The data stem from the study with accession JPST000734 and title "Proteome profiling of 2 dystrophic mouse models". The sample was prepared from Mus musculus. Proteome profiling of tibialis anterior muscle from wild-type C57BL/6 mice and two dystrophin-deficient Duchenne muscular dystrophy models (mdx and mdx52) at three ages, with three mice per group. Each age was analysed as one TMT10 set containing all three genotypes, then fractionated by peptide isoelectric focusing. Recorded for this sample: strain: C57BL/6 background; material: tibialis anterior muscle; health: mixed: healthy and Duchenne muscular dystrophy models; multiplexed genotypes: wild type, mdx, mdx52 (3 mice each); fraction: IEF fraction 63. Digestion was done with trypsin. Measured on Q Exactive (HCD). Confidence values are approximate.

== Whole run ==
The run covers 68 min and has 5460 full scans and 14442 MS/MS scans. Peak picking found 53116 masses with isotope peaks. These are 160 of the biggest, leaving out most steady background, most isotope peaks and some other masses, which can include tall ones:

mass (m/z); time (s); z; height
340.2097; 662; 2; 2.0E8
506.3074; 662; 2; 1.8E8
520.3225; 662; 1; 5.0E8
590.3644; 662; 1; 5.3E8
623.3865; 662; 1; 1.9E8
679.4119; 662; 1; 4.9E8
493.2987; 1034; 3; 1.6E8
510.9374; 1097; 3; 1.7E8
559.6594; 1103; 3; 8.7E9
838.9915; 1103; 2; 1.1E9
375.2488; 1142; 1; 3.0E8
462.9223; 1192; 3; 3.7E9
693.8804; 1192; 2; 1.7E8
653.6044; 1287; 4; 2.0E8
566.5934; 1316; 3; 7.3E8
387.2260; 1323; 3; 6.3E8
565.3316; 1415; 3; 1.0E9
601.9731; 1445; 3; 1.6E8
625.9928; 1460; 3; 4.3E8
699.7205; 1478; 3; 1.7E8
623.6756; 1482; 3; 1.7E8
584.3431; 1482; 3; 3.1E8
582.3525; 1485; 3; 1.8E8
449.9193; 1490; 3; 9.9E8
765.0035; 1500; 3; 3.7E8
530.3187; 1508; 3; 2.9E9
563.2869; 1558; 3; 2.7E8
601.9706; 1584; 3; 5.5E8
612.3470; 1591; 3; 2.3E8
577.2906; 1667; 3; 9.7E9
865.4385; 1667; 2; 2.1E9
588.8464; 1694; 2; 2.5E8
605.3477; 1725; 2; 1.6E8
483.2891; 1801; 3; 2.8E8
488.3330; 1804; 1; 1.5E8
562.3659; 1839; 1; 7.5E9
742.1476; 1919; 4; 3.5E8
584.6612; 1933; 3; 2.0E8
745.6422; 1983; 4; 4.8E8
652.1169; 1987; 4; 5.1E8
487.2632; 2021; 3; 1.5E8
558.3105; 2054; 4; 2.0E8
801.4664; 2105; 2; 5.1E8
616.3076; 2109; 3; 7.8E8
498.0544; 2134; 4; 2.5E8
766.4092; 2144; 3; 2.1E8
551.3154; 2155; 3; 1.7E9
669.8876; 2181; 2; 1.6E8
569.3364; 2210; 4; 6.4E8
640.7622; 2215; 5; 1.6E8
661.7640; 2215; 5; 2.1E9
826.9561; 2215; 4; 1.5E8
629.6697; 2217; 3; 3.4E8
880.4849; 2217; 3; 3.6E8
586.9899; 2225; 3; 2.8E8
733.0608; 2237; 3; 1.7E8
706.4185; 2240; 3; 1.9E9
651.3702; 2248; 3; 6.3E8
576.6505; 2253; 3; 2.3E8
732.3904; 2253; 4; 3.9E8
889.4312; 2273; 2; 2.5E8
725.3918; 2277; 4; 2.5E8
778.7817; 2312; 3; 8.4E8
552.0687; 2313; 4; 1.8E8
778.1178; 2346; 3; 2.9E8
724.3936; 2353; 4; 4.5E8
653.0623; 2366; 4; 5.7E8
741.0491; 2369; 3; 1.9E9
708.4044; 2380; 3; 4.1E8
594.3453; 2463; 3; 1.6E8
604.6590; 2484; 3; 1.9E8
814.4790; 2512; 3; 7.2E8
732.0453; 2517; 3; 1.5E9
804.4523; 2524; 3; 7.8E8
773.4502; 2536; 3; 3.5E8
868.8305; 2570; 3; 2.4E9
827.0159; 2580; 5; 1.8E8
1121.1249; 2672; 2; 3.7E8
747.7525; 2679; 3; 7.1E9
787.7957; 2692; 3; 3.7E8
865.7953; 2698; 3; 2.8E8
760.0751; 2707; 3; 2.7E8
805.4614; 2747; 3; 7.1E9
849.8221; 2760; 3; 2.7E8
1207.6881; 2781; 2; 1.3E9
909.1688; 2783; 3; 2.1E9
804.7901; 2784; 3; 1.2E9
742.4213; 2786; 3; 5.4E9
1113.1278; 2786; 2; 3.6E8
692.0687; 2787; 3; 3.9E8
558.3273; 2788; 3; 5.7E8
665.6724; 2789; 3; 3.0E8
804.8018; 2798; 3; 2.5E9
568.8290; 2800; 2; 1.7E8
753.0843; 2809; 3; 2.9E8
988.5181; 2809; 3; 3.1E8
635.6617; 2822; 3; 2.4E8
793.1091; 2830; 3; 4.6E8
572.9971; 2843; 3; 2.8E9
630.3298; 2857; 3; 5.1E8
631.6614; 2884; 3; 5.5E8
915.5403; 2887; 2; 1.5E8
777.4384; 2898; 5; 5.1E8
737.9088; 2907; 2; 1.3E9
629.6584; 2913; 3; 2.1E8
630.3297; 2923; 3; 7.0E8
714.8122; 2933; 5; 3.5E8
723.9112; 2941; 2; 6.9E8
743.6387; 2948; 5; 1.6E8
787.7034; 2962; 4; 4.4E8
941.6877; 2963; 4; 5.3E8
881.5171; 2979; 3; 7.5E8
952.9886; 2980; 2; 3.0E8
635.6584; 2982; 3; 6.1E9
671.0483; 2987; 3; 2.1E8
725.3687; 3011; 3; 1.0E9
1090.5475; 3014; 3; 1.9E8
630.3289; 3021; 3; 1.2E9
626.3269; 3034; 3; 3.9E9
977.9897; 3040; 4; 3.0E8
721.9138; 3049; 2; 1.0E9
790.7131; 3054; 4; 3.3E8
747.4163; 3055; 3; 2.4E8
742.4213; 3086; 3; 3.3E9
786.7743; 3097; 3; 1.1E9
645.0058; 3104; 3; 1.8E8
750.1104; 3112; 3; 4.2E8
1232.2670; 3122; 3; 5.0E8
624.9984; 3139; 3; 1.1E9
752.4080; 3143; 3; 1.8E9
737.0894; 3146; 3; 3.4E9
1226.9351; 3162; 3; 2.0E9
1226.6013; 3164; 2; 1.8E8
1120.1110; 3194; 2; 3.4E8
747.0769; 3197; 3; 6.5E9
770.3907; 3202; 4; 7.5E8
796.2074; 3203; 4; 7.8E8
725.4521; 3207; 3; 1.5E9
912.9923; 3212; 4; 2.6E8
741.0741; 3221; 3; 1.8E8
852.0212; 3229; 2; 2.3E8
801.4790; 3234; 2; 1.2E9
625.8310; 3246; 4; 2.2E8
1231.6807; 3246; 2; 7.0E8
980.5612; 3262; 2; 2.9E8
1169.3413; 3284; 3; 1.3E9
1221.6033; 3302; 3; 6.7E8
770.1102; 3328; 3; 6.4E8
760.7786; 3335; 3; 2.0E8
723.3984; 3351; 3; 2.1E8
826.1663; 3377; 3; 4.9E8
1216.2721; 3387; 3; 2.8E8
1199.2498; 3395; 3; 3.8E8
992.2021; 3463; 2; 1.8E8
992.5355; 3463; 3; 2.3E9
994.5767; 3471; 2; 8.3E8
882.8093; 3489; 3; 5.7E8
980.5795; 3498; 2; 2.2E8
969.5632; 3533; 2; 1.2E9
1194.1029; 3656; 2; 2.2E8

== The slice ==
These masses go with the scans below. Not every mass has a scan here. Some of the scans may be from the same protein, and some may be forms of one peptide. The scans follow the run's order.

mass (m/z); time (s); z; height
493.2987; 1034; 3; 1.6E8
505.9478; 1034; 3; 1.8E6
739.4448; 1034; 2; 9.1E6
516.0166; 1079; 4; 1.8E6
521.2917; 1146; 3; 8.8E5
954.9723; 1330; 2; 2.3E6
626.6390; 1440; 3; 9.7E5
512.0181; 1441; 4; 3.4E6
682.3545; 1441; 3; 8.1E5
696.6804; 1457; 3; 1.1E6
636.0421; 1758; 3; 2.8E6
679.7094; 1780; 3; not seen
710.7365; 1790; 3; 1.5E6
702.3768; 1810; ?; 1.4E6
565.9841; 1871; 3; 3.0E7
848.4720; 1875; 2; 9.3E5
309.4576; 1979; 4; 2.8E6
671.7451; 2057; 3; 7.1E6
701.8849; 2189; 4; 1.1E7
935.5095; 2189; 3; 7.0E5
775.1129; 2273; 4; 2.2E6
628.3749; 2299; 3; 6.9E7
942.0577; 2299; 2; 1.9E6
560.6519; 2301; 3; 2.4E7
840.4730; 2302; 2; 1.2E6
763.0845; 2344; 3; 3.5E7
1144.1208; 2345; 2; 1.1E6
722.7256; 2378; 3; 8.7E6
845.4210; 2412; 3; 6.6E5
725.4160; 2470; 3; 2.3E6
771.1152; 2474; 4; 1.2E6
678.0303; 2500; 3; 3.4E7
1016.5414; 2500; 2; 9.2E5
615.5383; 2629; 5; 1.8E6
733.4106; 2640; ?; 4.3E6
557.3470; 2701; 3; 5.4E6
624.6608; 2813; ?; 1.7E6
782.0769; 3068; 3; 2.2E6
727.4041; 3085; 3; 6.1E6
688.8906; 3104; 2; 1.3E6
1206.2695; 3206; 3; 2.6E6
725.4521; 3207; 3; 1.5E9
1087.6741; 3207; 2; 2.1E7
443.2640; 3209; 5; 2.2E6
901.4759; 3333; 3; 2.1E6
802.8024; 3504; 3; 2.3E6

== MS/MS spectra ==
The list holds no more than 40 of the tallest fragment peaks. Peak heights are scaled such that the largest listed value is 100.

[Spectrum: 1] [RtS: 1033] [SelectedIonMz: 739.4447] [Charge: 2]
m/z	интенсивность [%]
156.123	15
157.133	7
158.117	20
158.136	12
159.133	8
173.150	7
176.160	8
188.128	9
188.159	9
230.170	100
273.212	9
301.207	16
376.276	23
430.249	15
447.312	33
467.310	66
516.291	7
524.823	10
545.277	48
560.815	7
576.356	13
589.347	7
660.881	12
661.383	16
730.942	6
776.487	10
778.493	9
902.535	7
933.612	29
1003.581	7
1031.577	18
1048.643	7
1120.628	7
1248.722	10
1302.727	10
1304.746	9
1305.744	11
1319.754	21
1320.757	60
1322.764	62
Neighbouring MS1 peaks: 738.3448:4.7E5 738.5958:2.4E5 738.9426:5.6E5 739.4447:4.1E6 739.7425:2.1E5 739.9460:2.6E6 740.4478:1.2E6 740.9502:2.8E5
Matches:
- (+229.16)-AEDK(+229.16)EAK(+229.16): 99%
Explained peaks:
  376.28 y1 +K(+229.16)
  447.31 y2 +A
  576.36 y3 +E
  933.61 y4 +K(+229.16)
  467.31 y4(2+)
  1048.64 y5 +D
  524.82 y5(2+)
  589.35 y6(2+) +E
  301.21 b1 +(+229.16)-A
  430.25 b2 +E
  545.28 b3 +D
  902.54 b4 +K(+229.16)
  1031.58 b5 +E
  516.29 b5(2+)
  273.21 a1
  1003.58 a5
  230.17 whole tag

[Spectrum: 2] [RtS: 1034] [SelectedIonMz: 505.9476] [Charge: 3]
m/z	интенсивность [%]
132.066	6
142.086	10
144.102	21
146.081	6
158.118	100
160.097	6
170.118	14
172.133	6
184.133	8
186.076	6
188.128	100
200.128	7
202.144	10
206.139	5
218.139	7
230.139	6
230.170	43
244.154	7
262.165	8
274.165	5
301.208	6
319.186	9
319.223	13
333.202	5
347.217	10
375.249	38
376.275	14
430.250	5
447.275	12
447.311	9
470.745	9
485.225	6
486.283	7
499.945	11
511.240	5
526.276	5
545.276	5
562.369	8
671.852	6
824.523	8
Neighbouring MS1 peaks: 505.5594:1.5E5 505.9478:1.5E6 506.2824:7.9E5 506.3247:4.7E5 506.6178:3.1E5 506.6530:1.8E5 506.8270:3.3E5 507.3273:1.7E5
Matches:
- (+229.16)-AEDK(+229.16)EAK(+229.16) plus a calcium ion in place of two protons (+37.947 Da), site not determined: 40%
- anything else: 60%
Explained peaks:
  376.28 y1 +K(+229.16)
  447.31 y2 +A
  301.21 b1 +(+229.16)-A
  430.25 b2 +E
  470.75 b4(2+) +D(+37.95)K(+229.16)
  499.95 precursor-H2O(3+)
  230.17 whole tag

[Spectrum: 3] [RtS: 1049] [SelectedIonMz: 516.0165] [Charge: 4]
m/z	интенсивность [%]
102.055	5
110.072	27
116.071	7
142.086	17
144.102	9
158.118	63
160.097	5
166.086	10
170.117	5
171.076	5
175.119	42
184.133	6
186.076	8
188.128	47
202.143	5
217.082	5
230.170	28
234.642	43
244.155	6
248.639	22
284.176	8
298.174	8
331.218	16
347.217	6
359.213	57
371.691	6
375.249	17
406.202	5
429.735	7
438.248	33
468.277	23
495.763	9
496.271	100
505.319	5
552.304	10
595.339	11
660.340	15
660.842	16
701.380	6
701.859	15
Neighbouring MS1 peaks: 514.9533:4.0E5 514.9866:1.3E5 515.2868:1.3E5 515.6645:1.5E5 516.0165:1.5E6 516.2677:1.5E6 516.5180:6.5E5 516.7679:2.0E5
Matches:
- (+229.16)-EHVM(+15.99)SEIDNNK(+229.16)DR: 99%
Explained peaks:
  175.12 y1 +R
  438.25 y5(2+)
  495.76 y6(2+) +D
  552.30 y7(2+) +I
  660.34 y9(2+) +SE
  359.21 b1 +(+229.16)-E
  496.27 b2 +H
  248.64 b2(2+)
  595.34 b3 +V
  298.17 b3(2+)
  371.69 b4(2+) +M(+15.99)
  429.74 y5-NH3(2+)
  406.20 b5-H2O(2+)
  331.22 a1
  468.28 a2
  217.08 int SE
  701.38 int DNNK(+229.16)
  102.06 immonium E
  110.07 immonium H
  230.17 whole tag
  660.84 y9(2+) M+1

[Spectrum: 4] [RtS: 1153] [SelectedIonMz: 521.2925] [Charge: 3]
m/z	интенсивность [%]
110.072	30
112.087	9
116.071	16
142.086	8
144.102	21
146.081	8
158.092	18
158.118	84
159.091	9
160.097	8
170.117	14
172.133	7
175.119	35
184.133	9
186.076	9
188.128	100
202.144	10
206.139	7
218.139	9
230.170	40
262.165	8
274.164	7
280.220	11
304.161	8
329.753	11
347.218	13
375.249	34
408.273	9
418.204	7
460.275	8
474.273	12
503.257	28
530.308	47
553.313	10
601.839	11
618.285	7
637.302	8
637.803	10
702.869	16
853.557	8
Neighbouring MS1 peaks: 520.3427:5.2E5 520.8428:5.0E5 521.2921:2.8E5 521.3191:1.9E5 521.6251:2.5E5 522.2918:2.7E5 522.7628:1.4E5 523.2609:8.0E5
Matches:
- (+229.16)-K(+229.16)VEEDE(+14.02)AGGR: 90%
Explained peaks:
  175.12 y1 +R
  503.26 y5
  618.29 y6 +D
  408.27 b3(2+) +(+229.16)-K(+229.16)VE
  530.31 b5(2+) +ED
  601.84 b6(2+) +E(+14.02)
  158.09 y1-NH3
  112.09 immonium R-NH3
  230.17 whole tag

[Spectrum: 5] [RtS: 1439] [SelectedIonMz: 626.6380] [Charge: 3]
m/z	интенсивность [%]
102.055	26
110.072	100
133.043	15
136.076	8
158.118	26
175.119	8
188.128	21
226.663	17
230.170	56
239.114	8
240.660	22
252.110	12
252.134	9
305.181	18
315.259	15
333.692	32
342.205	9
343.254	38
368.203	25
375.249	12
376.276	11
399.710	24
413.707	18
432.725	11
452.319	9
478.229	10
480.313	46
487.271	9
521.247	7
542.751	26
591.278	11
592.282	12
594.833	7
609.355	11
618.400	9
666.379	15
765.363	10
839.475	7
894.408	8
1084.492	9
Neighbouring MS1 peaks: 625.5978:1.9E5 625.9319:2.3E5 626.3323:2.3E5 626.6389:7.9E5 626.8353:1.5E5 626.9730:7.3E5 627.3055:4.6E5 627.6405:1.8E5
Matches:
- (+229.16)-IHEGC(+57.02)EEPATHNALA: 99%
Explained peaks:
  343.25 b1 +(+229.16)-I
  480.31 b2 +H
  240.66 b2(2+)
  609.36 b3 +E
  305.18 b3(2+)
  666.38 b4 +G
  333.69 b4(2+)
  413.71 b5(2+) +C(+57.02)
  478.23 b6(2+) +E
  1084.49 b7 +E
  542.75 b7(2+)
  591.28 b8(2+) +P
  315.26 a1
  452.32 a2
  239.11 int TH
  252.11 int HN
  521.25 int PATHN
  592.28 int PATHNA
  102.06 immonium E
  110.07 immonium H
  133.04 immonium C(cam)
  230.17 whole tag

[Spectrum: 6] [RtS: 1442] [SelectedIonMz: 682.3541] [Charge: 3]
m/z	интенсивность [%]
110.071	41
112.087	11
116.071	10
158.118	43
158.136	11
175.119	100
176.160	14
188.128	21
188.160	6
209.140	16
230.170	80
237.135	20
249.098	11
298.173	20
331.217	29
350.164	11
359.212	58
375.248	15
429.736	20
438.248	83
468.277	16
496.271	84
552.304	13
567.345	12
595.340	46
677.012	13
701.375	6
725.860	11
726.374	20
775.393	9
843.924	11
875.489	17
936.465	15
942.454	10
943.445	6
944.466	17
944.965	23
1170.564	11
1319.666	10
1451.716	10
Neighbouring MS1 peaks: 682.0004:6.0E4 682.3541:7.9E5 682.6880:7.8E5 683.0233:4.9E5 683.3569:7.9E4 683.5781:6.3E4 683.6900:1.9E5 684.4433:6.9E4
Against scan 3, this peptide measures about 16.00 Da lighter. Recurring here: that scan's b1, b2, b3, b3(2+), y1, y5(2+) and y7(2+).
Matches:
- (+229.16)-EHVMSEIDNNK(+229.16)DR: 99%
Explained peaks:
  175.12 y1 +R
  875.49 y5
  438.25 y5(2+)
  552.30 y7(2+) +ID
  1319.67 y9 +SE
  725.86 y10(2+) +M
  775.39 y11(2+) +V
  843.92 y12(2+) +H
  359.21 b1 +(+229.16)-E
  496.27 b2 +H
  595.34 b3 +V
  298.17 b3(2+)
  726.37 b4 +M
  942.45 b6 +SE
  1170.56 b8 +ID
  429.74 y5-NH3(2+)
  331.22 a1
  468.28 a2
  567.35 a3
  209.14 int HV-CO
  237.14 int HV
  701.38 int DNNK(+229.16)
  110.07 immonium H
  112.09 immonium R-NH3
  230.17 whole tag

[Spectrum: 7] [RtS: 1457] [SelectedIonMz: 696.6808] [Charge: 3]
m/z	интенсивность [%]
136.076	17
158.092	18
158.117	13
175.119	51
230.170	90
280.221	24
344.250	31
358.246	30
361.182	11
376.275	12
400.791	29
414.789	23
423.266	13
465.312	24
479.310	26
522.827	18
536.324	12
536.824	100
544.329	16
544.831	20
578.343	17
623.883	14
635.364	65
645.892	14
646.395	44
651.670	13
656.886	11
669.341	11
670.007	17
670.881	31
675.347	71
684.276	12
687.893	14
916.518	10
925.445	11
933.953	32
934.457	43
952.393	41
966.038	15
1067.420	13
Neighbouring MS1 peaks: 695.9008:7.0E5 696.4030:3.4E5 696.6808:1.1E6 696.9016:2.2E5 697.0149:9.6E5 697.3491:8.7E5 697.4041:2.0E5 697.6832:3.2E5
Matches:
- (+229.16)-K(+229.16)QLEDM(+15.99)NAYC(+57.02)GER: 99%
Explained peaks:
  175.12 y1 +R
  361.18 y3 +GE
  684.28 y5 +YC(+57.02)
  358.25 b2(2+) +(+229.16)-K(+229.16)Q
  414.79 b3(2+) +L
  479.31 b4(2+) +E
  536.82 b5(2+) +D
  158.09 y1-NH3
  952.39 y8-CH4SO
  1067.42 y9-CH4SO
  675.35 precursor-CH4SO(3+)
  136.08 immonium Y
  230.17 whole tag

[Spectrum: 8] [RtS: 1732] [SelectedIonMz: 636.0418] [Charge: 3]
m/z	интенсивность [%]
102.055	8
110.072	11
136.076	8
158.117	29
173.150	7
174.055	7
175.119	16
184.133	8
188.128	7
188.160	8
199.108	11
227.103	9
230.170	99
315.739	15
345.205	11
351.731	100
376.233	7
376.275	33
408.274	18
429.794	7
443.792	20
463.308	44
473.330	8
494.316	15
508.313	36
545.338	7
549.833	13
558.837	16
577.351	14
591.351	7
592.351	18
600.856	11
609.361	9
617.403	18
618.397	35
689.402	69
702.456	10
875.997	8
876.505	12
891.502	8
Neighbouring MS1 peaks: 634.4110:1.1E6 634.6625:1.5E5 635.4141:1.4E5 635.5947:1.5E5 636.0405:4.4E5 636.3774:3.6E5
Matches:
- (+229.16)-K(+229.16)DIAETTPESK(+229.16): 99%
Explained peaks:
  376.28 y1 +K(+229.16)
  463.31 y2 +S
  592.35 y3 +E
  689.40 y4 +P
  345.21 y4(2+)
  891.50 y6 +TT
  702.46 b2 +(+229.16)-K(+229.16)D
  351.73 b2(2+)
  408.27 b3(2+) +I
  443.79 b4(2+) +A
  508.31 b5(2+) +E
  558.84 b6(2+) +T
  609.36 b7(2+) +T
  549.83 b6-H2O(2+)
  199.11 int TP
  227.10 int PE
  102.06 immonium E
  230.17 whole tag

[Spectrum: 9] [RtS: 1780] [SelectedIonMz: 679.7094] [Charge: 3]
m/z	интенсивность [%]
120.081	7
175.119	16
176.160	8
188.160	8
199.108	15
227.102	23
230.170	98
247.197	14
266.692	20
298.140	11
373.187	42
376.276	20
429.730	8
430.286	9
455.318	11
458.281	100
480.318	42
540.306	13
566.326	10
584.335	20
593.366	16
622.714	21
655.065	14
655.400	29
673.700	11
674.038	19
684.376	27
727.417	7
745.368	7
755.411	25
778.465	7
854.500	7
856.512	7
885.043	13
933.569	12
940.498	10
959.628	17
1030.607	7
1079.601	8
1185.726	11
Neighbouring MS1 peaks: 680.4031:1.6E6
Matches:
- (+229.16)-DREDLVPYTGEK(+229.16)R at M+1: 65%
- anything else: 35%
Explained peaks:
  175.12 y1 +R
  266.69 y2(2+) +K(+229.16)
  1079.60 y7
  540.31 y7(2+)
  745.37 b4
  373.19 b4(2+)
  429.73 b5(2+) +L
  940.50 b6-NH3
  673.70 precursor-NH3(3+)
  230.17 whole tag
  674.04 precursor-NH3(3+) M+1

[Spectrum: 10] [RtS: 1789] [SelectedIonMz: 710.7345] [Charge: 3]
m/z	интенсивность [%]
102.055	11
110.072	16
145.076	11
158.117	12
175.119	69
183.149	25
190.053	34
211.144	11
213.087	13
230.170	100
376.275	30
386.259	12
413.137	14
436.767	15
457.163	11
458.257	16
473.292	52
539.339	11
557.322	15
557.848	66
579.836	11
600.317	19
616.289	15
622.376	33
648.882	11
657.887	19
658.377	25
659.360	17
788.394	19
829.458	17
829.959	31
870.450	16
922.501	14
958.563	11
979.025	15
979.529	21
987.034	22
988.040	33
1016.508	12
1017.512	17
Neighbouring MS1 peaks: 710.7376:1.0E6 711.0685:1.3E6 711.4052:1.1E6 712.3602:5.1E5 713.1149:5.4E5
Matches:
- K(+229.16)DGEEIDK(+229.16)NQINIR: 75%
- anything else: 25%
Explained peaks:
  175.12 y1 +R
  557.85 y7(2+)
  829.46 y12(2+)
  473.29 b2 +K(+229.16)D
  659.36 b4 +GE
  788.39 b5 +E
  1016.51 b7 +ID
  102.06 immonium E
  230.17 whole tag
  829.96 y12(2+) M+1

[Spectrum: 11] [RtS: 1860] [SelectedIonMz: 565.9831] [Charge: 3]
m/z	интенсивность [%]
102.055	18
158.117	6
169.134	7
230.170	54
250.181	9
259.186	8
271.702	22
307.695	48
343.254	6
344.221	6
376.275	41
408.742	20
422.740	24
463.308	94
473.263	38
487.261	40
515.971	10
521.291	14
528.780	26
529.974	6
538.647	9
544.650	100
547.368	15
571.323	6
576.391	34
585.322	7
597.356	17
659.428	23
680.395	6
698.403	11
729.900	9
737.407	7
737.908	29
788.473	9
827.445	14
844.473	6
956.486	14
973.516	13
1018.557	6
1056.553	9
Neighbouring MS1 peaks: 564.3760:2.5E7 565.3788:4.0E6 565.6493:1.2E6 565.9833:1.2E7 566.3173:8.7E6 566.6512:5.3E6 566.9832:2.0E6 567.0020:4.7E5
Matches:
- (+229.16)-LRDTEEM(+15.99)LSK(+229.16): 99%
Explained peaks:
  376.28 y1 +K(+229.16)
  463.31 y2 +S
  576.39 y3 +L
  343.25 b1 +(+229.16)-L
  250.18 b2(2+) +R
  307.70 b3(2+) +D
  844.47 b5 +TE
  422.74 b5(2+)
  973.52 b6 +E
  487.26 b6(2+)
  659.43 y4-CH4SO
  788.47 y5-CH4SO
  1018.56 y7-CH4SO
  597.36 b3-NH3
  698.40 b4-NH3
  827.45 b5-NH3
  956.49 b6-NH3
  1056.55 b7-CH4SO
  544.65 precursor-CH4SO(3+)
  102.06 immonium E
  230.17 whole tag

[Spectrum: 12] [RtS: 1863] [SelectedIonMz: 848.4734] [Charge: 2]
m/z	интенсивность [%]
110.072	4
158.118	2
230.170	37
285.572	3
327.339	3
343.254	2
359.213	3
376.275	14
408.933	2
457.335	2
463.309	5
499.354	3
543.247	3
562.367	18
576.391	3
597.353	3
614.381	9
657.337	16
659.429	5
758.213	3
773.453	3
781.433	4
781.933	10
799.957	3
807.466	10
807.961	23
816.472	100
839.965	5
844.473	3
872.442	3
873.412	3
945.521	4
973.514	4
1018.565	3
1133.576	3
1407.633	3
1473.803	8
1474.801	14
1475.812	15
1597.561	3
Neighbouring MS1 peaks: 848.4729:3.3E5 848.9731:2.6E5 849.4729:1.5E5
The same neutral mass as scan 11, in a different charge state and at about the same time. Recurring here: scan 11's b1, b5, b6, y1, y2 and y3.
Matches:
- (+229.16)-LRDTEEM(+15.99)LSK(+229.16): 90%
Explained peaks:
  376.28 y1 +K(+229.16)
  463.31 y2 +S
  576.39 y3 +L
  343.25 b1 +(+229.16)-L
  499.35 b2 +R
  614.38 b3 +D
  844.47 b5 +TE
  973.51 b6 +E
  659.43 y4-CH4SO
  1018.57 y7-CH4SO
  597.35 b3-NH3
  816.47 a5
  945.52 a6
  230.17 whole tag

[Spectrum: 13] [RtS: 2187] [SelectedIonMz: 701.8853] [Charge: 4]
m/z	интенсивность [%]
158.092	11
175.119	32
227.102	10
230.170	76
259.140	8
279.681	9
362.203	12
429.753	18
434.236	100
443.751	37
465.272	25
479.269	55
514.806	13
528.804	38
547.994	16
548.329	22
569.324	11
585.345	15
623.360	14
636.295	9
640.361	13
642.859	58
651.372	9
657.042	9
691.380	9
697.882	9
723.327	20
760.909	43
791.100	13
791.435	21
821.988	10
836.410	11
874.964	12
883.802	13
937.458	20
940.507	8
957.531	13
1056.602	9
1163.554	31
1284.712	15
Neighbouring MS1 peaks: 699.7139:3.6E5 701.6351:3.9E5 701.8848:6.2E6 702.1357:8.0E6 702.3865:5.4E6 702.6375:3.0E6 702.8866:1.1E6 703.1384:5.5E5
Matches:
- (+229.16)-AREATQAVLDK(+229.16)PETLSSDASTR: 99%
Explained peaks:
  175.12 y1 +R
  434.24 y4 +AST
  636.30 y6 +SD
  723.33 y7 +S
  836.41 y8 +L
  937.46 y9 +T
  1163.55 y11 +PE
  760.91 y12(2+) +K(+229.16)
  874.96 y14(2+) +LD
  443.75 b6(2+)
  957.53 b7 +A
  479.27 b7(2+)
  1056.60 b8 +V
  528.80 b8(2+)
  585.35 b9(2+) +L
  1284.71 b10 +D
  642.86 b10(2+)
  547.99 b11(3+) +K(+229.16)
  623.36 b13(3+) +PE
  657.04 b14(3+) +T
  791.10 b18(3+)
  158.09 y1-NH3
  259.14 y2-NH3
  569.32 b3-NH3
  640.36 b4-NH3
  940.51 b7-NH3
  227.10 int PE
  230.17 whole tag
  548.33 b11(3+) M+1
  791.44 b18(3+) M+1

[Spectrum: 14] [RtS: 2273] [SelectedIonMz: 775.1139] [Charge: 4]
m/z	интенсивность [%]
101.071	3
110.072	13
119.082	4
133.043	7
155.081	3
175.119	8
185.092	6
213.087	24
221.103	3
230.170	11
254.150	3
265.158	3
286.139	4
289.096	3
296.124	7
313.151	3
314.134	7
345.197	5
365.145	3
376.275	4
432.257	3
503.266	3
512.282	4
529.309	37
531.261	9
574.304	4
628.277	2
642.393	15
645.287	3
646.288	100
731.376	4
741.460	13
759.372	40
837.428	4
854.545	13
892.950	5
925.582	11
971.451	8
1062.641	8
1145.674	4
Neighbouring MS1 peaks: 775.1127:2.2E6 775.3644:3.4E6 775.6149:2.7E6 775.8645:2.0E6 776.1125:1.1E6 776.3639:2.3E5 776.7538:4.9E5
Matches:
- (+229.16)-DGEDLPDTC(+57.02)QSSC(+57.02)GHM(+15.99)HALVLPGVTR: 99%
Explained peaks:
  175.12 y1 +R
  432.26 y4 +GVT
  529.31 y5 +P
  265.16 y5(2+)
  642.39 y6 +L
  741.46 y7 +V
  854.55 y8 +L
  925.58 y9 +A
  1062.64 y10 +H
  345.20 b1 +(+229.16)-D
  531.26 b3 +GE
  646.29 b4 +D
  759.37 b5 +L
  971.45 b7 +PD
  512.28 y5-NH3
  1145.67 y11-CH4SO
  628.28 b4-H2O
  503.27 a3
  731.38 a5
  155.08 int PG
  185.09 int PD-CO
  213.09 int PD
  254.15 int PGV
  289.10 int C(+57.02)Q
  296.12 int PDT-H2O
  314.13 int PDT
  101.07 immonium Q
  110.07 immonium H
  133.04 immonium C(cam)
  230.17 whole tag

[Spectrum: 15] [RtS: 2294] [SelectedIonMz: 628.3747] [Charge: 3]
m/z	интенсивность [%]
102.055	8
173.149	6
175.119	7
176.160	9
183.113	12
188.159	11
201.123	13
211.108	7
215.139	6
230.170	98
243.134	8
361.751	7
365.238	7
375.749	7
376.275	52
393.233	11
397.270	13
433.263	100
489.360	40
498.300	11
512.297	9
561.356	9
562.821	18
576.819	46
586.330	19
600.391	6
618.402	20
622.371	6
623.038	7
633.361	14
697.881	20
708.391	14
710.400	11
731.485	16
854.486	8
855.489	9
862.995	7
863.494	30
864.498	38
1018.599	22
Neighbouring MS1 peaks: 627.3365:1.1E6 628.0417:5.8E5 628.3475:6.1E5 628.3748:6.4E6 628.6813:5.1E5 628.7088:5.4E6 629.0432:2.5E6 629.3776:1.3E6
Matches:
- (+229.16)-YK(+229.16)DGTELELK(+229.16): 99%
Explained peaks:
  376.28 y1 +K(+229.16)
  489.36 y2 +L
  618.40 y3 +E
  731.49 y4 +L
  1018.60 y7 +GTE
  393.23 b1 +(+229.16)-Y
  375.75 b2(2+) +K(+229.16)
  433.26 b3(2+) +D
  512.30 b5(2+) +GT
  576.82 b6(2+) +E
  633.36 b7(2+) +L
  697.88 b8(2+) +E
  600.39 y3-H2O
  365.24 a1
  622.37 precursor-H2O(3+)
  215.14 int EL-CO
  243.13 int EL
  102.06 immonium E
  230.17 whole tag

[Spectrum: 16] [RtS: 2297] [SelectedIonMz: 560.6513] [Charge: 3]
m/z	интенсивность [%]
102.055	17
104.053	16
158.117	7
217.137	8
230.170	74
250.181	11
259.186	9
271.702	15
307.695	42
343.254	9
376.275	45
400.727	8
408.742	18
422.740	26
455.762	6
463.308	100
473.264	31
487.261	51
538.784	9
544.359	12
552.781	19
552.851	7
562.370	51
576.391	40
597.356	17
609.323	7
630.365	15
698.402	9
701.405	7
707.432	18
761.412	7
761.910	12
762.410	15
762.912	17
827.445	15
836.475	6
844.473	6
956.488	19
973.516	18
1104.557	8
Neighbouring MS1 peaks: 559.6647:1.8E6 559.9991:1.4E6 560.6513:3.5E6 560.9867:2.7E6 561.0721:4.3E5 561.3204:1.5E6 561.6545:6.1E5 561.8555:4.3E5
Relative to scan 11, this peptide measures about 16.00 Da lighter. The peaks in common include scan 11's b3(2+), b5, b5(2+), b6, b6(2+), y1, y2 and y3.
Matches:
- (+229.16)-LRDTEEMLSK(+229.16): 99%
Explained peaks:
  376.28 y1 +K(+229.16)
  463.31 y2 +S
  576.39 y3 +L
  707.43 y4 +M
  836.48 y5 +E
  343.25 b1 +(+229.16)-L
  250.18 b2(2+) +R
  307.70 b3(2+) +D
  844.47 b5 +TE
  422.74 b5(2+)
  973.52 b6 +E
  487.26 b6(2+)
  1104.56 b7 +M
  552.78 b7(2+)
  609.32 b8(2+) +L
  597.36 b3-NH3
  698.40 b4-NH3
  827.45 b5-NH3
  956.49 b6-NH3
  102.06 immonium E
  104.05 immonium M
  230.17 whole tag

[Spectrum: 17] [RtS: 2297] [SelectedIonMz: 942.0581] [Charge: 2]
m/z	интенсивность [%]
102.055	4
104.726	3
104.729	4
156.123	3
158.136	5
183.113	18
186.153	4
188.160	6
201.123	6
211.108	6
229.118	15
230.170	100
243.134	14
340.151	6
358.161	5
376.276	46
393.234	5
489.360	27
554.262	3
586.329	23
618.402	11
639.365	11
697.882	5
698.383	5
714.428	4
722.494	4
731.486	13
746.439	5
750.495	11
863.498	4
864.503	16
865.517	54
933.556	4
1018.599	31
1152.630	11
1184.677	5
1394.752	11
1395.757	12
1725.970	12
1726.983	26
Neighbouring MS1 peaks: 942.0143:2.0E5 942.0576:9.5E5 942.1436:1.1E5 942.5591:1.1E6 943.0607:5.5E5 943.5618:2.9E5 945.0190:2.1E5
The same neutral mass as scan 15, in a different charge state and at about the same time. Recurring here: scan 15's b1, b8(2+), y1, y2, y3, y4 and y7.
Matches:
- (+229.16)-YK(+229.16)DGTELELK(+229.16): 99%
Explained peaks:
  376.28 y1 +K(+229.16)
  489.36 y2 +L
  618.40 y3 +E
  731.49 y4 +L
  1018.60 y7 +GTE
  393.23 b1 +(+229.16)-Y
  750.50 b2 +K(+229.16)
  865.52 b3 +D
  1152.63 b6 +GTE
  1394.75 b8 +LE
  697.88 b8(2+)
  722.49 a2
  243.13 int EL
  102.06 immonium E
  230.17 whole tag
  698.38 b8(2+) M+1
  1395.76 b8 M+1

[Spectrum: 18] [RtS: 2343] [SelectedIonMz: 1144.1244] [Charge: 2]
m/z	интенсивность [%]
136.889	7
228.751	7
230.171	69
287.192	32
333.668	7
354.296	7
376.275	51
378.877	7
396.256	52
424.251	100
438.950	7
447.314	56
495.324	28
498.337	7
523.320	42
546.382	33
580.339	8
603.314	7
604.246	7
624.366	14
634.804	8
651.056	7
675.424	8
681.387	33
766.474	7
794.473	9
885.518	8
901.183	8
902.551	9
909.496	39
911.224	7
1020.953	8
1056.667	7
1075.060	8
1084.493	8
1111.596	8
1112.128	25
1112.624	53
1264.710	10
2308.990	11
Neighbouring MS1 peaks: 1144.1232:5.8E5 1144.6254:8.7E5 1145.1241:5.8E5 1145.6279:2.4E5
Matches:
- (+229.16)-GHVTGIDM(+15.99)TEVQVEVAK(+229.16): 99%
Explained peaks:
  376.28 y1 +K(+229.16)
  447.31 y2 +A
  546.38 y3 +V
  675.42 y4 +E
  902.55 y6 +QV
  287.19 b1 +(+229.16)-G
  424.25 b2 +H
  523.32 b3 +V
  624.37 b4 +T
  681.39 b5 +G
  794.47 b6 +I
  909.50 b7 +D
  885.52 y6-NH3
  634.80 b10-H2O(2+)
  396.26 a2
  495.32 a3
  766.47 a6
  1112.13 precursor-CH4SO(2+)
  230.17 whole tag
  1112.62 precursor-CH4SO(2+) M+1

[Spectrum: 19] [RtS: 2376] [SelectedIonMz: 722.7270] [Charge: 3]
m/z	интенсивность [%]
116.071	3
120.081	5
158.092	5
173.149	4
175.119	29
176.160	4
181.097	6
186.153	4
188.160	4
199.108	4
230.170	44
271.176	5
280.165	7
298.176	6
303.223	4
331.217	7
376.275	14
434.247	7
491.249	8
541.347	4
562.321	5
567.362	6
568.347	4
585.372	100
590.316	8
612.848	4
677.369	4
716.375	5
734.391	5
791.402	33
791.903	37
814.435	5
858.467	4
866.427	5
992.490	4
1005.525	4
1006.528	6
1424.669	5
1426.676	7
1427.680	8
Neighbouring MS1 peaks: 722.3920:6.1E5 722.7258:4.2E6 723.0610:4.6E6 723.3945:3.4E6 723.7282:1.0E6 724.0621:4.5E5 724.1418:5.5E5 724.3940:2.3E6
Matches:
- (+229.16)-TC(+57.02)VFEK(+229.16)ENDPTVLR: 99%
Explained peaks:
  175.12 y1 +R
  585.37 y5
  814.44 y7 +ND
  331.22 b1 +(+229.16)-T
  491.25 b2 +C(+57.02)
  590.32 b3 +V
  866.43 b5 +FE
  791.40 b9(2+)
  158.09 y1-NH3
  271.18 y2-NH3
  567.36 y5-H2O
  568.35 y5-NH3
  303.22 a1
  562.32 a3
  181.10 int PT-H2O
  199.11 int PT
  280.17 int PTV-H2O
  298.18 int PTV
  716.38 int K(+229.16)END
  120.08 immonium F
  230.17 whole tag
  791.90 b9(2+) M+1

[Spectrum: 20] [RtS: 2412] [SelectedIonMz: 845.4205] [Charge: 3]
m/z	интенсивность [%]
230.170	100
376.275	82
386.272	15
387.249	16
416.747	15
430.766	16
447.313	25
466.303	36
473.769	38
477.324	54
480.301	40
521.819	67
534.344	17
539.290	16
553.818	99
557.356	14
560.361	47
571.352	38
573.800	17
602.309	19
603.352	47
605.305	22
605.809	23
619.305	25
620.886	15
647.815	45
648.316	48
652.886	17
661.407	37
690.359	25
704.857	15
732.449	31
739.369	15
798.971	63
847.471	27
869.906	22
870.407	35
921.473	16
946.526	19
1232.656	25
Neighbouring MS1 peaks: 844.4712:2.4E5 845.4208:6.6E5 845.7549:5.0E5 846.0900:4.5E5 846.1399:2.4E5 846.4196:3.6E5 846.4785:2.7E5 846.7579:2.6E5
Matches:
- (+229.16)-RVFAENMC(+57.02)GLSEDATM(+15.99)TK(+229.16): 99%
Explained peaks:
  376.28 y1 +K(+229.16)
  477.32 y2 +T
  386.27 b1 +(+229.16)-R
  416.75 b5(2+)
  946.53 b6 +N
  473.77 b6(2+)
  539.29 b7(2+) +M
  619.31 b8(2+) +C(+57.02)
  647.82 b9(2+) +G
  869.91 b13(2+)
  560.36 y3-CH4SO
  661.41 y4-CH4SO
  732.45 y5-CH4SO
  847.47 y6-CH4SO
  230.17 whole tag
  648.32 b9(2+) M+1
  870.41 b13(2+) M+1

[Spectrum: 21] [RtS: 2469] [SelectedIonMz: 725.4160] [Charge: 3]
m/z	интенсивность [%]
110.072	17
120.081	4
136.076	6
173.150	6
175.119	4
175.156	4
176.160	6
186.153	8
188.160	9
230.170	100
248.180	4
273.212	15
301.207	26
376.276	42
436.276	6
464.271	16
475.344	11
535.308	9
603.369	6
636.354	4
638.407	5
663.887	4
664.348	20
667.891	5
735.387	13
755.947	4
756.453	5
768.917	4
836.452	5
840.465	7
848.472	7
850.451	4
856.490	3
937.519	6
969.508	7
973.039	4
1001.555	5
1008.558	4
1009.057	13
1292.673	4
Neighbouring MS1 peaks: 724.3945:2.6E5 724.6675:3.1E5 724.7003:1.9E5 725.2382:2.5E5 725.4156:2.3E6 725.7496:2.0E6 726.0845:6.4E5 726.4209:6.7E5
Matches:
- (+229.16)-AYAEALK(+229.16)EN(+0.98)SYVK(+229.16): 95%
Explained peaks:
  376.28 y1 +K(+229.16)
  475.34 y2 +V
  638.41 y3 +Y
  840.47 y5 +N(+0.98)S
  969.51 y6 +E
  663.89 y7(2+) +K(+229.16)
  755.95 y9(2+) +AL
  937.52 y12(2+) +YAE
  301.21 b1 +(+229.16)-A
  464.27 b2 +Y
  535.31 b3 +A
  664.35 b4 +E
  735.39 b5 +A
  848.47 b6 +L
  603.37 b7(2+) +K(+229.16)
  667.89 b8(2+) +E
  768.92 b10(2+) +N(+0.98)S
  850.45 b11(2+) +Y
  273.21 a1
  436.28 a2
  636.35 a4
  136.08 immonium Y
  230.17 whole tag
  756.45 y9(2+) M+1

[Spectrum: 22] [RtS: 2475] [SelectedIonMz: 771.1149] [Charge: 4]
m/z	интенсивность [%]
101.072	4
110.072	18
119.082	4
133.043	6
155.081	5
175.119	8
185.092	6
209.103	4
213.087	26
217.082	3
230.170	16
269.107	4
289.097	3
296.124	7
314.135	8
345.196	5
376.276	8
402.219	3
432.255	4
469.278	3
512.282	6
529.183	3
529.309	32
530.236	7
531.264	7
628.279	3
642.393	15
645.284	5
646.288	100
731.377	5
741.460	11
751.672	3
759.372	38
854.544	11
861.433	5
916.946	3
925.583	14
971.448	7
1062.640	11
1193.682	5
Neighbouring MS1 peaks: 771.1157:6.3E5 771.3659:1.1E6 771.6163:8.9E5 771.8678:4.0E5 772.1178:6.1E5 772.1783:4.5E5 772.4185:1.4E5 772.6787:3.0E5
Relative to scan 14, this peptide measures about 16.00 Da lighter. Recurring here: scan 14's y1, y4, y5, y6, y7, y8, y9 and y10.
Matches:
- (+229.16)-DGEDLPDTC(+57.02)QSSC(+57.02)GHMHALVLPGVTR: 99%
Explained peaks:
  175.12 y1 +R
  432.26 y4 +GVT
  529.31 y5 +P
  642.39 y6 +L
  741.46 y7 +V
  854.54 y8 +L
  925.58 y9 +A
  1062.64 y10 +H
  1193.68 y11 +M
  861.43 y16(2+)
  345.20 b1 +(+229.16)-D
  402.22 b2 +G
  531.26 b3 +E
  646.29 b4 +D
  759.37 b5 +L
  971.45 b7 +PD
  512.28 y5-NH3
  916.95 y17-NH3(2+)
  628.28 b4-H2O
  731.38 a5
  155.08 int PG
  185.09 int PD-CO
  209.10 int HA
  213.09 int PD
  217.08 int DT
  269.11 int HM
  289.10 int C(+57.02)Q
  296.12 int PDT-H2O
  314.14 int PDT
  101.07 immonium Q
  110.07 immonium H
  133.04 immonium C(cam)
  230.17 whole tag

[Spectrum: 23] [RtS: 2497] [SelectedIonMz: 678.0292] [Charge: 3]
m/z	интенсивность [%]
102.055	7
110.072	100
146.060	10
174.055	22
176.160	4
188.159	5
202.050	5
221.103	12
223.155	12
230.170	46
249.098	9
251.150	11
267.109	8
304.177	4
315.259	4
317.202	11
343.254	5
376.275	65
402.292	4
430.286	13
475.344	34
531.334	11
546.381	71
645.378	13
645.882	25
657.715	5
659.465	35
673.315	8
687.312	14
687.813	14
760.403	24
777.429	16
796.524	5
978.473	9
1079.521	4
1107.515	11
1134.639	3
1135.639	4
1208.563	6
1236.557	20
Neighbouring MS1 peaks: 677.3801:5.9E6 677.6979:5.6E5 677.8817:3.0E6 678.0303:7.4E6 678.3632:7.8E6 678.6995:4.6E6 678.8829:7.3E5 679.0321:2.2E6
Matches:
- (+229.16)-SLTNDW(+31.99)EEHLAVK(+229.16): 90%
Explained peaks:
  376.28 y1 +K(+229.16)
  475.34 y2 +V
  546.38 y3 +A
  659.47 y4 +L
  796.52 y5 +H
  317.20 b1 +(+229.16)-S
  430.29 b2 +L
  531.33 b3 +T
  645.38 b4 +N
  760.40 b5 +D
  978.47 b6 +W(+31.99)
  1107.52 b7 +E
  1236.56 b8 +E
  687.31 b9(2+) +H
  402.29 a2
  1079.52 a7
  1208.56 a8
  223.16 int HL-CO
  249.10 int EH-H2O
  251.15 int HL
  267.11 int EH
  102.06 immonium E
  110.07 immonium H
  230.17 whole tag
  687.81 b9(2+) M+1

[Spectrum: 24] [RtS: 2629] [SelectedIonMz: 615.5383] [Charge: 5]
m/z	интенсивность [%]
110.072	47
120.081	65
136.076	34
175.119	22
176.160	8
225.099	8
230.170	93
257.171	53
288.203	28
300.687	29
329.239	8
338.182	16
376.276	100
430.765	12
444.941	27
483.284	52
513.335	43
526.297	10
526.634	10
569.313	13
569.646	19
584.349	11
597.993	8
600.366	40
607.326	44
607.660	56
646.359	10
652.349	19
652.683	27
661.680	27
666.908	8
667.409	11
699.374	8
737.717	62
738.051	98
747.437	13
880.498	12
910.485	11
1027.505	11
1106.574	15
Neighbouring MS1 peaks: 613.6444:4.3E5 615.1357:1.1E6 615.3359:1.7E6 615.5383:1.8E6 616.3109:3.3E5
Matches:
- (+229.16)-GESK(+229.16)K(+229.16)DDEENYLDLFSHK(+229.16) at M+3: 99%
Explained peaks:
  376.28 y1 +K(+229.16)
  513.34 y2 +H
  257.17 y2(2+)
  600.37 y3 +S
  300.69 y3(2+)
  747.44 y4 +F
  430.77 b4(2+)
  666.91 b6(2+) +K(+229.16)D
  444.94 b6(3+)
  483.28 b7(3+) +D
  526.30 b8(3+) +E
  569.31 b9(3+) +E
  910.49 b10(2+) +N
  607.33 b10(3+)
  661.68 b11(3+) +Y
  699.37 b12(3+) +L
  737.72 b13(3+) +D
  225.10 int SH
  110.07 immonium H
  120.08 immonium F
  136.08 immonium Y
  230.17 whole tag
  526.63 b8(3+) M+1
  569.65 b9(3+) M+1
  607.66 b10(3+) M+1
  667.41 b6(2+) M+1
  738.05 b13(3+) M+1

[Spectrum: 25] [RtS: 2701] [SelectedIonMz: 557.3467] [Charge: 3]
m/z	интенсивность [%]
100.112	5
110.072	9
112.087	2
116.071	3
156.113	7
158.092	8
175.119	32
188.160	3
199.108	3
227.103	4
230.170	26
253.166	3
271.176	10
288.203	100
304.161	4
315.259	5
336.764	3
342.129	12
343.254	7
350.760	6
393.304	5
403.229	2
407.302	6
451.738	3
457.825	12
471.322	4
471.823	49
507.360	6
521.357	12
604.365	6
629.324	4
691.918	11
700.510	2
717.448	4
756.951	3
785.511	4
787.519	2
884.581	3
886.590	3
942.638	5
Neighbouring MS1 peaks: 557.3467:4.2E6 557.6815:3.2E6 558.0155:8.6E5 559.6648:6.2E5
Matches:
- (+229.16)-IK(+229.16)LEVPEDLR: 99%
Explained peaks:
  175.12 y1 +R
  288.20 y2 +L
  403.23 y3 +D
  629.32 y5 +PE
  343.25 b1 +(+229.16)-I
  700.51 b2 +K(+229.16)
  350.76 b2(2+)
  407.30 b3(2+) +L
  942.64 b4 +E
  471.82 b4(2+)
  521.36 b5(2+) +V
  691.92 b8(2+) +PED
  158.09 y1-NH3
  271.18 y2-NH3
  315.26 a1
  199.11 int PE-CO
  227.10 int PE
  342.13 int PED
  112.09 immonium R-NH3
  230.17 whole tag

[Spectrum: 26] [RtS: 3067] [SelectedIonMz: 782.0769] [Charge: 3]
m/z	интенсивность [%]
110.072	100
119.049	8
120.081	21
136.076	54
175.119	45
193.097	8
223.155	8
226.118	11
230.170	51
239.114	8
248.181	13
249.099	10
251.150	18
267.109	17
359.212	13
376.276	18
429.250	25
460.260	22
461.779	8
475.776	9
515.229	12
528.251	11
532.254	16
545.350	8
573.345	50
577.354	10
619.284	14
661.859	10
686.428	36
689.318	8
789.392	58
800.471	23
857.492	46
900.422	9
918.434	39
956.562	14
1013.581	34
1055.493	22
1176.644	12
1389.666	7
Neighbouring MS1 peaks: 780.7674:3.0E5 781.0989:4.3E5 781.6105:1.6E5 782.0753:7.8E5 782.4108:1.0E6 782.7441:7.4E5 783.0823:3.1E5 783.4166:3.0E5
Matches:
- (+229.16)-ETLLNGVGYLHEGLSPMER: 99%
Explained peaks:
  175.12 y1 +R
  532.25 y4 +PME
  619.28 y5 +S
  789.39 y7 +GL
  918.43 y8 +E
  1055.49 y9 +H
  528.25 y9(2+)
  359.21 b1 +(+229.16)-E
  460.26 b2 +T
  573.35 b3 +L
  686.43 b4 +L
  800.47 b5 +N
  857.49 b6 +G
  956.56 b7 +V
  1013.58 b8 +G
  1176.64 b9 +Y
  515.23 y4-NH3
  900.42 y8-H2O
  545.35 a3
  223.16 int LH-CO
  239.11 int HE-CO
  249.10 int HE-H2O
  251.15 int LH
  267.11 int HE
  110.07 immonium H
  136.08 immonium Y
  230.17 whole tag

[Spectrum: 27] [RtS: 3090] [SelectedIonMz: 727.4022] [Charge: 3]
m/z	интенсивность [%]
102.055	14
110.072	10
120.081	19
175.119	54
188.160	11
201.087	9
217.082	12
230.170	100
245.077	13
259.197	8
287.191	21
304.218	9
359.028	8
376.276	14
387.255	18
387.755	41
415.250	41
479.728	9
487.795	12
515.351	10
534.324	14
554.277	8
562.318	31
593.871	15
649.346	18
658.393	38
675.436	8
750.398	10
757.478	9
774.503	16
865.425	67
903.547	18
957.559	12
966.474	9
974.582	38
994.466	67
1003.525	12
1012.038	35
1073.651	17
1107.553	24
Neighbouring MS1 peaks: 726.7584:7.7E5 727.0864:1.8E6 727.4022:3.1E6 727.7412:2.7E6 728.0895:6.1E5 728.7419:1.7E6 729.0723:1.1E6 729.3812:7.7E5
Matches:
- (+229.16)-GQFSTDELVAEVE(+14.02)K(+229.16)R: 90%
Explained peaks:
  175.12 y1 +R
  675.44 y3 +E(+14.02)K(+229.16)
  774.50 y4 +V
  387.76 y4(2+)
  903.55 y5 +E
  974.58 y6 +A
  487.80 y6(2+)
  1073.65 y7 +V
  593.87 y8(2+) +L
  658.39 y9(2+) +E
  287.19 b1 +(+229.16)-G
  415.25 b2 +Q
  562.32 b3 +F
  649.35 b4 +S
  750.40 b5 +T
  865.43 b6 +D
  994.47 b7 +E
  1107.55 b8 +L
  515.35 y2-NH3
  757.48 y4-NH3
  957.56 y6-NH3
  259.20 a1
  387.26 a2
  534.32 a3
  966.47 a7
  201.09 int AE
  217.08 int TD
  245.08 int DE
  102.06 immonium E
  120.08 immonium F
  230.17 whole tag

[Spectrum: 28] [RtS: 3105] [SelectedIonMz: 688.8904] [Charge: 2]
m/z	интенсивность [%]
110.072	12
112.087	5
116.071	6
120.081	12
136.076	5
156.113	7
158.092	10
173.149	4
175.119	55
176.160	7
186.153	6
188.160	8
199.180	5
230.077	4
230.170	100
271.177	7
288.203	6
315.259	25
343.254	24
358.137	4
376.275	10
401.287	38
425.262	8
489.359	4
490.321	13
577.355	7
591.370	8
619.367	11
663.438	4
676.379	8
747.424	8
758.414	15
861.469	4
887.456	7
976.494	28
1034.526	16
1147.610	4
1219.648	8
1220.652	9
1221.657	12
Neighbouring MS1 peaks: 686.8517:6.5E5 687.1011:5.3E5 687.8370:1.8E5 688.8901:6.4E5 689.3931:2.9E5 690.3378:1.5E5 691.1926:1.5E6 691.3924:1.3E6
Matches:
- (+229.16)-IFEGANDILR: 99%
Explained peaks:
  175.12 y1 +R
  288.20 y2 +L
  401.29 y3 +I
  758.41 y7
  887.46 y8 +E
  1034.53 y9 +F
  343.25 b1 +(+229.16)-I
  490.32 b2 +F
  619.37 b3 +E
  747.42 b5 +GA
  861.47 b6 +N
  976.49 b7 +D
  158.09 y1-NH3
  271.18 y2-NH3
  315.26 a1
  591.37 a3
  230.08 int ND
  358.14 int GAND
  112.09 immonium R-NH3
  120.08 immonium F
  230.17 whole tag

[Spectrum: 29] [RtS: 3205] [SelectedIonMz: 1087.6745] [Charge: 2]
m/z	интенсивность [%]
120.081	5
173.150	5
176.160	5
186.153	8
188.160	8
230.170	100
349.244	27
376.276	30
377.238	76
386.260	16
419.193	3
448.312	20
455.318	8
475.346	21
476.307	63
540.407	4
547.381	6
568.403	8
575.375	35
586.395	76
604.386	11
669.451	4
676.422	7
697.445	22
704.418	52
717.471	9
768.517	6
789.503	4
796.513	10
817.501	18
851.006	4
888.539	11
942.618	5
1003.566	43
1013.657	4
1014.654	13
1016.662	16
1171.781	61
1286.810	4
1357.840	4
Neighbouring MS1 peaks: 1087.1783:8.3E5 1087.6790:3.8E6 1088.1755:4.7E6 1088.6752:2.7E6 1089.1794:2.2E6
Matches:
- (+229.16)-FVVELADPK(+229.16)LEVK(+229.16): 99%
Explained peaks:
  376.28 y1 +K(+229.16)
  475.35 y2 +V
  604.39 y3 +E
  717.47 y4 +L
  1171.78 y6 +PK(+229.16)
  586.40 y6(2+)
  1286.81 y7 +D
  1357.84 y8 +A
  377.24 b1 +(+229.16)-F
  476.31 b2 +V
  575.38 b3 +V
  704.42 b4 +E
  817.50 b5 +L
  888.54 b6 +A
  1003.57 b7 +D
  349.24 a1
  448.31 a2
  547.38 a3
  676.42 a4
  789.50 a5
  455.32 int PK(+229.16)
  568.40 int PK(+229.16)L
  697.45 int PK(+229.16)LE
  796.51 int PK(+229.16)LEV
  120.08 immonium F
  230.17 whole tag

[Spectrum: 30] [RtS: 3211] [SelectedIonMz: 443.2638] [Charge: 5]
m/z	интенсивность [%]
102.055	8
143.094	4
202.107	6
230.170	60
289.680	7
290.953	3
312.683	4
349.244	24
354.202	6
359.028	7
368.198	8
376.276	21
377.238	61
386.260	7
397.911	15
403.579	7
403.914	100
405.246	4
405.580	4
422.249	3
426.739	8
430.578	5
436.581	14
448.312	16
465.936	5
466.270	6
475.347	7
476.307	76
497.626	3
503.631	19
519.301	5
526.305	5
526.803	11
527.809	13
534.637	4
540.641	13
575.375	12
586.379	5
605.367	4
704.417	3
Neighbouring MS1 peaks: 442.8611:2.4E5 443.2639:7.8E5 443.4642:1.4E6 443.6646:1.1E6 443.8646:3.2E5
Against scan 29, this peptide measures about 37.95 Da heavier. Shared peaks include scan 29's b1, b2, b3, b4, y1 and y2. Shifted by that mass, divided by the ion's charge: scan 29's y6(2+) to 605.37.
Matches:
- (+229.16)-FVVELADPK(+229.16)LEVK(+229.16), carrying a calcium ion in place of two protons (+37.947 Da) at an undetermined site: 90%
Explained peaks:
  376.28 y1 +K(+229.16)
  475.35 y2 +V
  605.37 y6(2+)
  403.91 y6(3+)
  465.94 y8(3+) +AD
  503.63 y9(3+) +L
  377.24 b1 +(+229.16)-F
  476.31 b2 +V
  575.38 b3 +V
  704.42 b4 +E
  349.24 a1
  448.31 a2
  102.06 immonium E
  230.17 whole tag
  466.27 y8(3+) M+1

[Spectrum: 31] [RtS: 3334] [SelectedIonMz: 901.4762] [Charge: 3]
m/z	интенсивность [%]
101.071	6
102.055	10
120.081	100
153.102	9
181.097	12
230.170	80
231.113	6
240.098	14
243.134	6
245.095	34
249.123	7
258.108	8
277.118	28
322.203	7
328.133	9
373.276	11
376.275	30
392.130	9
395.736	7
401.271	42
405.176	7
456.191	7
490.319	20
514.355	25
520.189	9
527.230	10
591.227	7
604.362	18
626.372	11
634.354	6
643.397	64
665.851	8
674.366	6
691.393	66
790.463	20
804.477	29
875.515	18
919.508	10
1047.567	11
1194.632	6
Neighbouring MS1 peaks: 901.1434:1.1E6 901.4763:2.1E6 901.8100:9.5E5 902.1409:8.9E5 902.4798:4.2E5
Matches:
- (+229.16)-LRGSFESSLR(+14.02)SGSLGFSGAGPHPR: 20%
- (+229.16)-LRGSFE(+14.02)SSLRSGSLGFSGAGPHPR: 15%
- anything else: 65%
Positional isomers that this scan does not fully resolve.
Explained peaks for the leading candidate:
  643.40 b4
  322.20 b4(2+)
  790.46 b5 +F
  395.74 b5(2+)
  919.51 b6 +E
  626.37 b4-NH3
  120.08 immonium F

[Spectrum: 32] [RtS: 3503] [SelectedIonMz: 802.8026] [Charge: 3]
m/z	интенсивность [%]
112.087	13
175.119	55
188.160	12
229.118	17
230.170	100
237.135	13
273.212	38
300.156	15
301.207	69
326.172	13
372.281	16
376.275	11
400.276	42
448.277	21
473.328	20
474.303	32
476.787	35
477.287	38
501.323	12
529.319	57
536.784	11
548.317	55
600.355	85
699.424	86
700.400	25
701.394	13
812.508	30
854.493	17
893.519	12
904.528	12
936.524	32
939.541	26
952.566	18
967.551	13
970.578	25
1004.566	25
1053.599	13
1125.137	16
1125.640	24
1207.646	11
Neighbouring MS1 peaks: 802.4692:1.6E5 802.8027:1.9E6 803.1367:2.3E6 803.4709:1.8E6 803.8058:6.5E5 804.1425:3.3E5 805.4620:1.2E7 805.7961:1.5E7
Matches:
- (+229.16)-AVEAVLTGLVEAAPRPEVLSR: 99%
Explained peaks:
  175.12 y1 +R
  474.30 y4 +VLS
  700.40 y6 +PE
  548.32 y10(2+)
  854.49 y16(2+)
  939.54 y18(2+) +AV
  1053.60 y20(2+) +VE
  301.21 b1 +(+229.16)-A
  400.28 b2 +V
  529.32 b3 +E
  600.36 b4 +A
  699.42 b5 +V
  812.51 b6 +L
  970.58 b8 +TG
  936.52 y8-NH3
  1207.65 y11-NH3
  952.57 b8-H2O
  893.52 b16-H2O(2+)
  273.21 a1
  372.28 a2
  501.32 a3
  229.12 int VE
  300.16 int VEA
  326.17 int PEV
  112.09 immonium R-NH3
  230.17 whole tag

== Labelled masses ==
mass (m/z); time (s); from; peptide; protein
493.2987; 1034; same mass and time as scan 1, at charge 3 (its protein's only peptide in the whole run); (+229.16)-AEDK(+229.16)EAK(+229.16); Asph (or a close relative) (rests on one peptide)
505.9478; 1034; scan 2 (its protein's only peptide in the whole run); (+229.16)-AEDK(+229.16)EAK(+229.16) with a calcium ion in place of two protons (+37.947 Da); the site is not settled (only a guess); Asph (or a close relative), if the peptide is right (rests on one peptide)
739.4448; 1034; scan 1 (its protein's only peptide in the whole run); (+229.16)-AEDK(+229.16)EAK(+229.16); Asph (or a close relative) (rests on one peptide)
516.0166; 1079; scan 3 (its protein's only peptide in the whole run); (+229.16)-EHVM(+15.99)SEIDNNK(+229.16)DR; Nucb2 (rests on one peptide)
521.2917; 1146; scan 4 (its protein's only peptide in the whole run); (+229.16)-K(+229.16)VEEDE(+14.02)AGGR; Ufd1 (rests on one peptide)
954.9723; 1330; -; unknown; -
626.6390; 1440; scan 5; (+229.16)-IHEGC(+57.02)EEPATHNALA; Cltc
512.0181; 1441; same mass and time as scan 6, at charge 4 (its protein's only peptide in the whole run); (+229.16)-EHVMSEIDNNK(+229.16)DR; Nucb2 (rests on one peptide)
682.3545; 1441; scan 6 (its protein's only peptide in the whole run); (+229.16)-EHVMSEIDNNK(+229.16)DR; Nucb2 (rests on one peptide)
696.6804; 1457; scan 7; (+229.16)-K(+229.16)QLEDM(+15.99)NAYC(+57.02)GER; Mybpc1
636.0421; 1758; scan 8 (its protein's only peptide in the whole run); (+229.16)-K(+229.16)DIAETTPESK(+229.16); CEFIP (rests on one peptide)
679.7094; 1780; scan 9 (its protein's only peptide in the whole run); (+229.16)-DREDLVPYTGEK(+229.16)R at M+1 (uncertain); Tmod1, if the peptide is right (rests on one peptide)
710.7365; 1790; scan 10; K(+229.16)DGEEIDK(+229.16)NQINIR (uncertain); Mybpc1, if the peptide is right
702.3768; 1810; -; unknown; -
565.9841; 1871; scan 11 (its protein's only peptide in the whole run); (+229.16)-LRDTEEM(+15.99)LSK(+229.16); Chmp4b (rests on one peptide)
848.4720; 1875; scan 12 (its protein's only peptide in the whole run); (+229.16)-LRDTEEM(+15.99)LSK(+229.16); Chmp4b (rests on one peptide)
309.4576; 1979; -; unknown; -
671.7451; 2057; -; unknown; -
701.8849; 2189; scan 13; (+229.16)-AREATQAVLDK(+229.16)PETLSSDASTR; Acadvl
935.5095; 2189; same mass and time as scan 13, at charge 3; (+229.16)-AREATQAVLDK(+229.16)PETLSSDASTR; Acadvl
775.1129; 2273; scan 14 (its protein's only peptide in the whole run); (+229.16)-DGEDLPDTC(+57.02)QSSC(+57.02)GHM(+15.99)HALVLPGVTR; Obsl1 (rests on one peptide)
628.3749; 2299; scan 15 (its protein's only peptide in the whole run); (+229.16)-YK(+229.16)DGTELELK(+229.16); Lbr (rests on one peptide)
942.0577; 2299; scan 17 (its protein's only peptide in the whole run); (+229.16)-YK(+229.16)DGTELELK(+229.16); Lbr (rests on one peptide)
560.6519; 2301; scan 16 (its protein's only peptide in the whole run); (+229.16)-LRDTEEMLSK(+229.16); Chmp4b (rests on one peptide)
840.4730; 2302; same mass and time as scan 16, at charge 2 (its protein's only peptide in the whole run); (+229.16)-LRDTEEMLSK(+229.16); Chmp4b (rests on one peptide)
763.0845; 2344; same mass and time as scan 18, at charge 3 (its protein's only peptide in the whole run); (+229.16)-GHVTGIDM(+15.99)TEVQVEVAK(+229.16); As3mt (rests on one peptide)
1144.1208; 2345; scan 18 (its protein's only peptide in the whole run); (+229.16)-GHVTGIDM(+15.99)TEVQVEVAK(+229.16); As3mt (rests on one peptide)
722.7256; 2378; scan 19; (+229.16)-TC(+57.02)VFEK(+229.16)ENDPTVLR; Acacb
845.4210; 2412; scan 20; (+229.16)-RVFAENMC(+57.02)GLSEDATM(+15.99)TK(+229.16); Mybpc1
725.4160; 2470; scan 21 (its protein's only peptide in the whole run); (+229.16)-AYAEALK(+229.16)EN(+0.98)SYVK(+229.16); Tmod1 (rests on one peptide)
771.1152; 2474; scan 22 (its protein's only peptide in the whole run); (+229.16)-DGEDLPDTC(+57.02)QSSC(+57.02)GHMHALVLPGVTR; Obsl1 (rests on one peptide)
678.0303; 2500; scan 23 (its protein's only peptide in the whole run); (+229.16)-SLTNDW(+31.99)EEHLAVK(+229.16); Hsp90aa1 (rests on one peptide)
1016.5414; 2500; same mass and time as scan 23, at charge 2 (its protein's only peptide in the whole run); (+229.16)-SLTNDW(+31.99)EEHLAVK(+229.16); Hsp90aa1 (rests on one peptide)
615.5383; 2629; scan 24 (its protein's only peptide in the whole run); (+229.16)-GESK(+229.16)K(+229.16)DDEENYLDLFSHK(+229.16) at M+3; Khdrbs1 (rests on one peptide)
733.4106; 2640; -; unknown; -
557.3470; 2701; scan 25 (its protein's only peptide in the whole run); (+229.16)-IK(+229.16)LEVPEDLR; Fmr1 (rests on one peptide)
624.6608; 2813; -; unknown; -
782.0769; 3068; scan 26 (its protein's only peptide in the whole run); (+229.16)-ETLLNGVGYLHEGLSPMER; Snrnp200 (rests on one peptide)
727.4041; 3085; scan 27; (+229.16)-GQFSTDELVAEVE(+14.02)K(+229.16)R; Cltc
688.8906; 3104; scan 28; (+229.16)-IFEGANDILR; Acadvl
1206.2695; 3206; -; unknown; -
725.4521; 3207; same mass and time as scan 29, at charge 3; (+229.16)-FVVELADPK(+229.16)LEVK(+229.16); Mybpc1
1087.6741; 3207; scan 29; (+229.16)-FVVELADPK(+229.16)LEVK(+229.16); Mybpc1
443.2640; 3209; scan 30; (+229.16)-FVVELADPK(+229.16)LEVK(+229.16) and a calcium ion in place of two protons (+37.947 Da), position not fixed by the fragments; Mybpc1
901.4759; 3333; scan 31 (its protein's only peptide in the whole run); (+229.16)-LRGSFESSLR(+14.02)SGSLGFSGAGPHPR (only a guess); Uncharacterized protein (Q3U0E2), if the peptide is right (rests on one peptide)
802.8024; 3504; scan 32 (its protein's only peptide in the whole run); (+229.16)-AVEAVLTGLVEAAPRPEVLSR; Telo2 (rests on one peptide)

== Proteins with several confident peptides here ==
- Scans 5 and 27: 2 peptides of Clathrin heavy chain 1 (Cltc, Q68FD5). These scans cover residues 838-852 and 866-880 of its 1675 residues.
- Scans 7, 20, 29 and 30: 3 peptides of Myosin-binding protein C, slow-type (Mybpc1, Q6P6L5). These scans cover residues 273-285, 347-359 and 987-1004 of its 1124 residues. Scan 10 may belong here too.
- Scans 13 and 28: 2 peptides of Very long-chain specific acyl-CoA dehydrogenase, mitochondrial (Acadvl, P50544). These scans cover residues 42-63 and 461-470 of its 656 residues.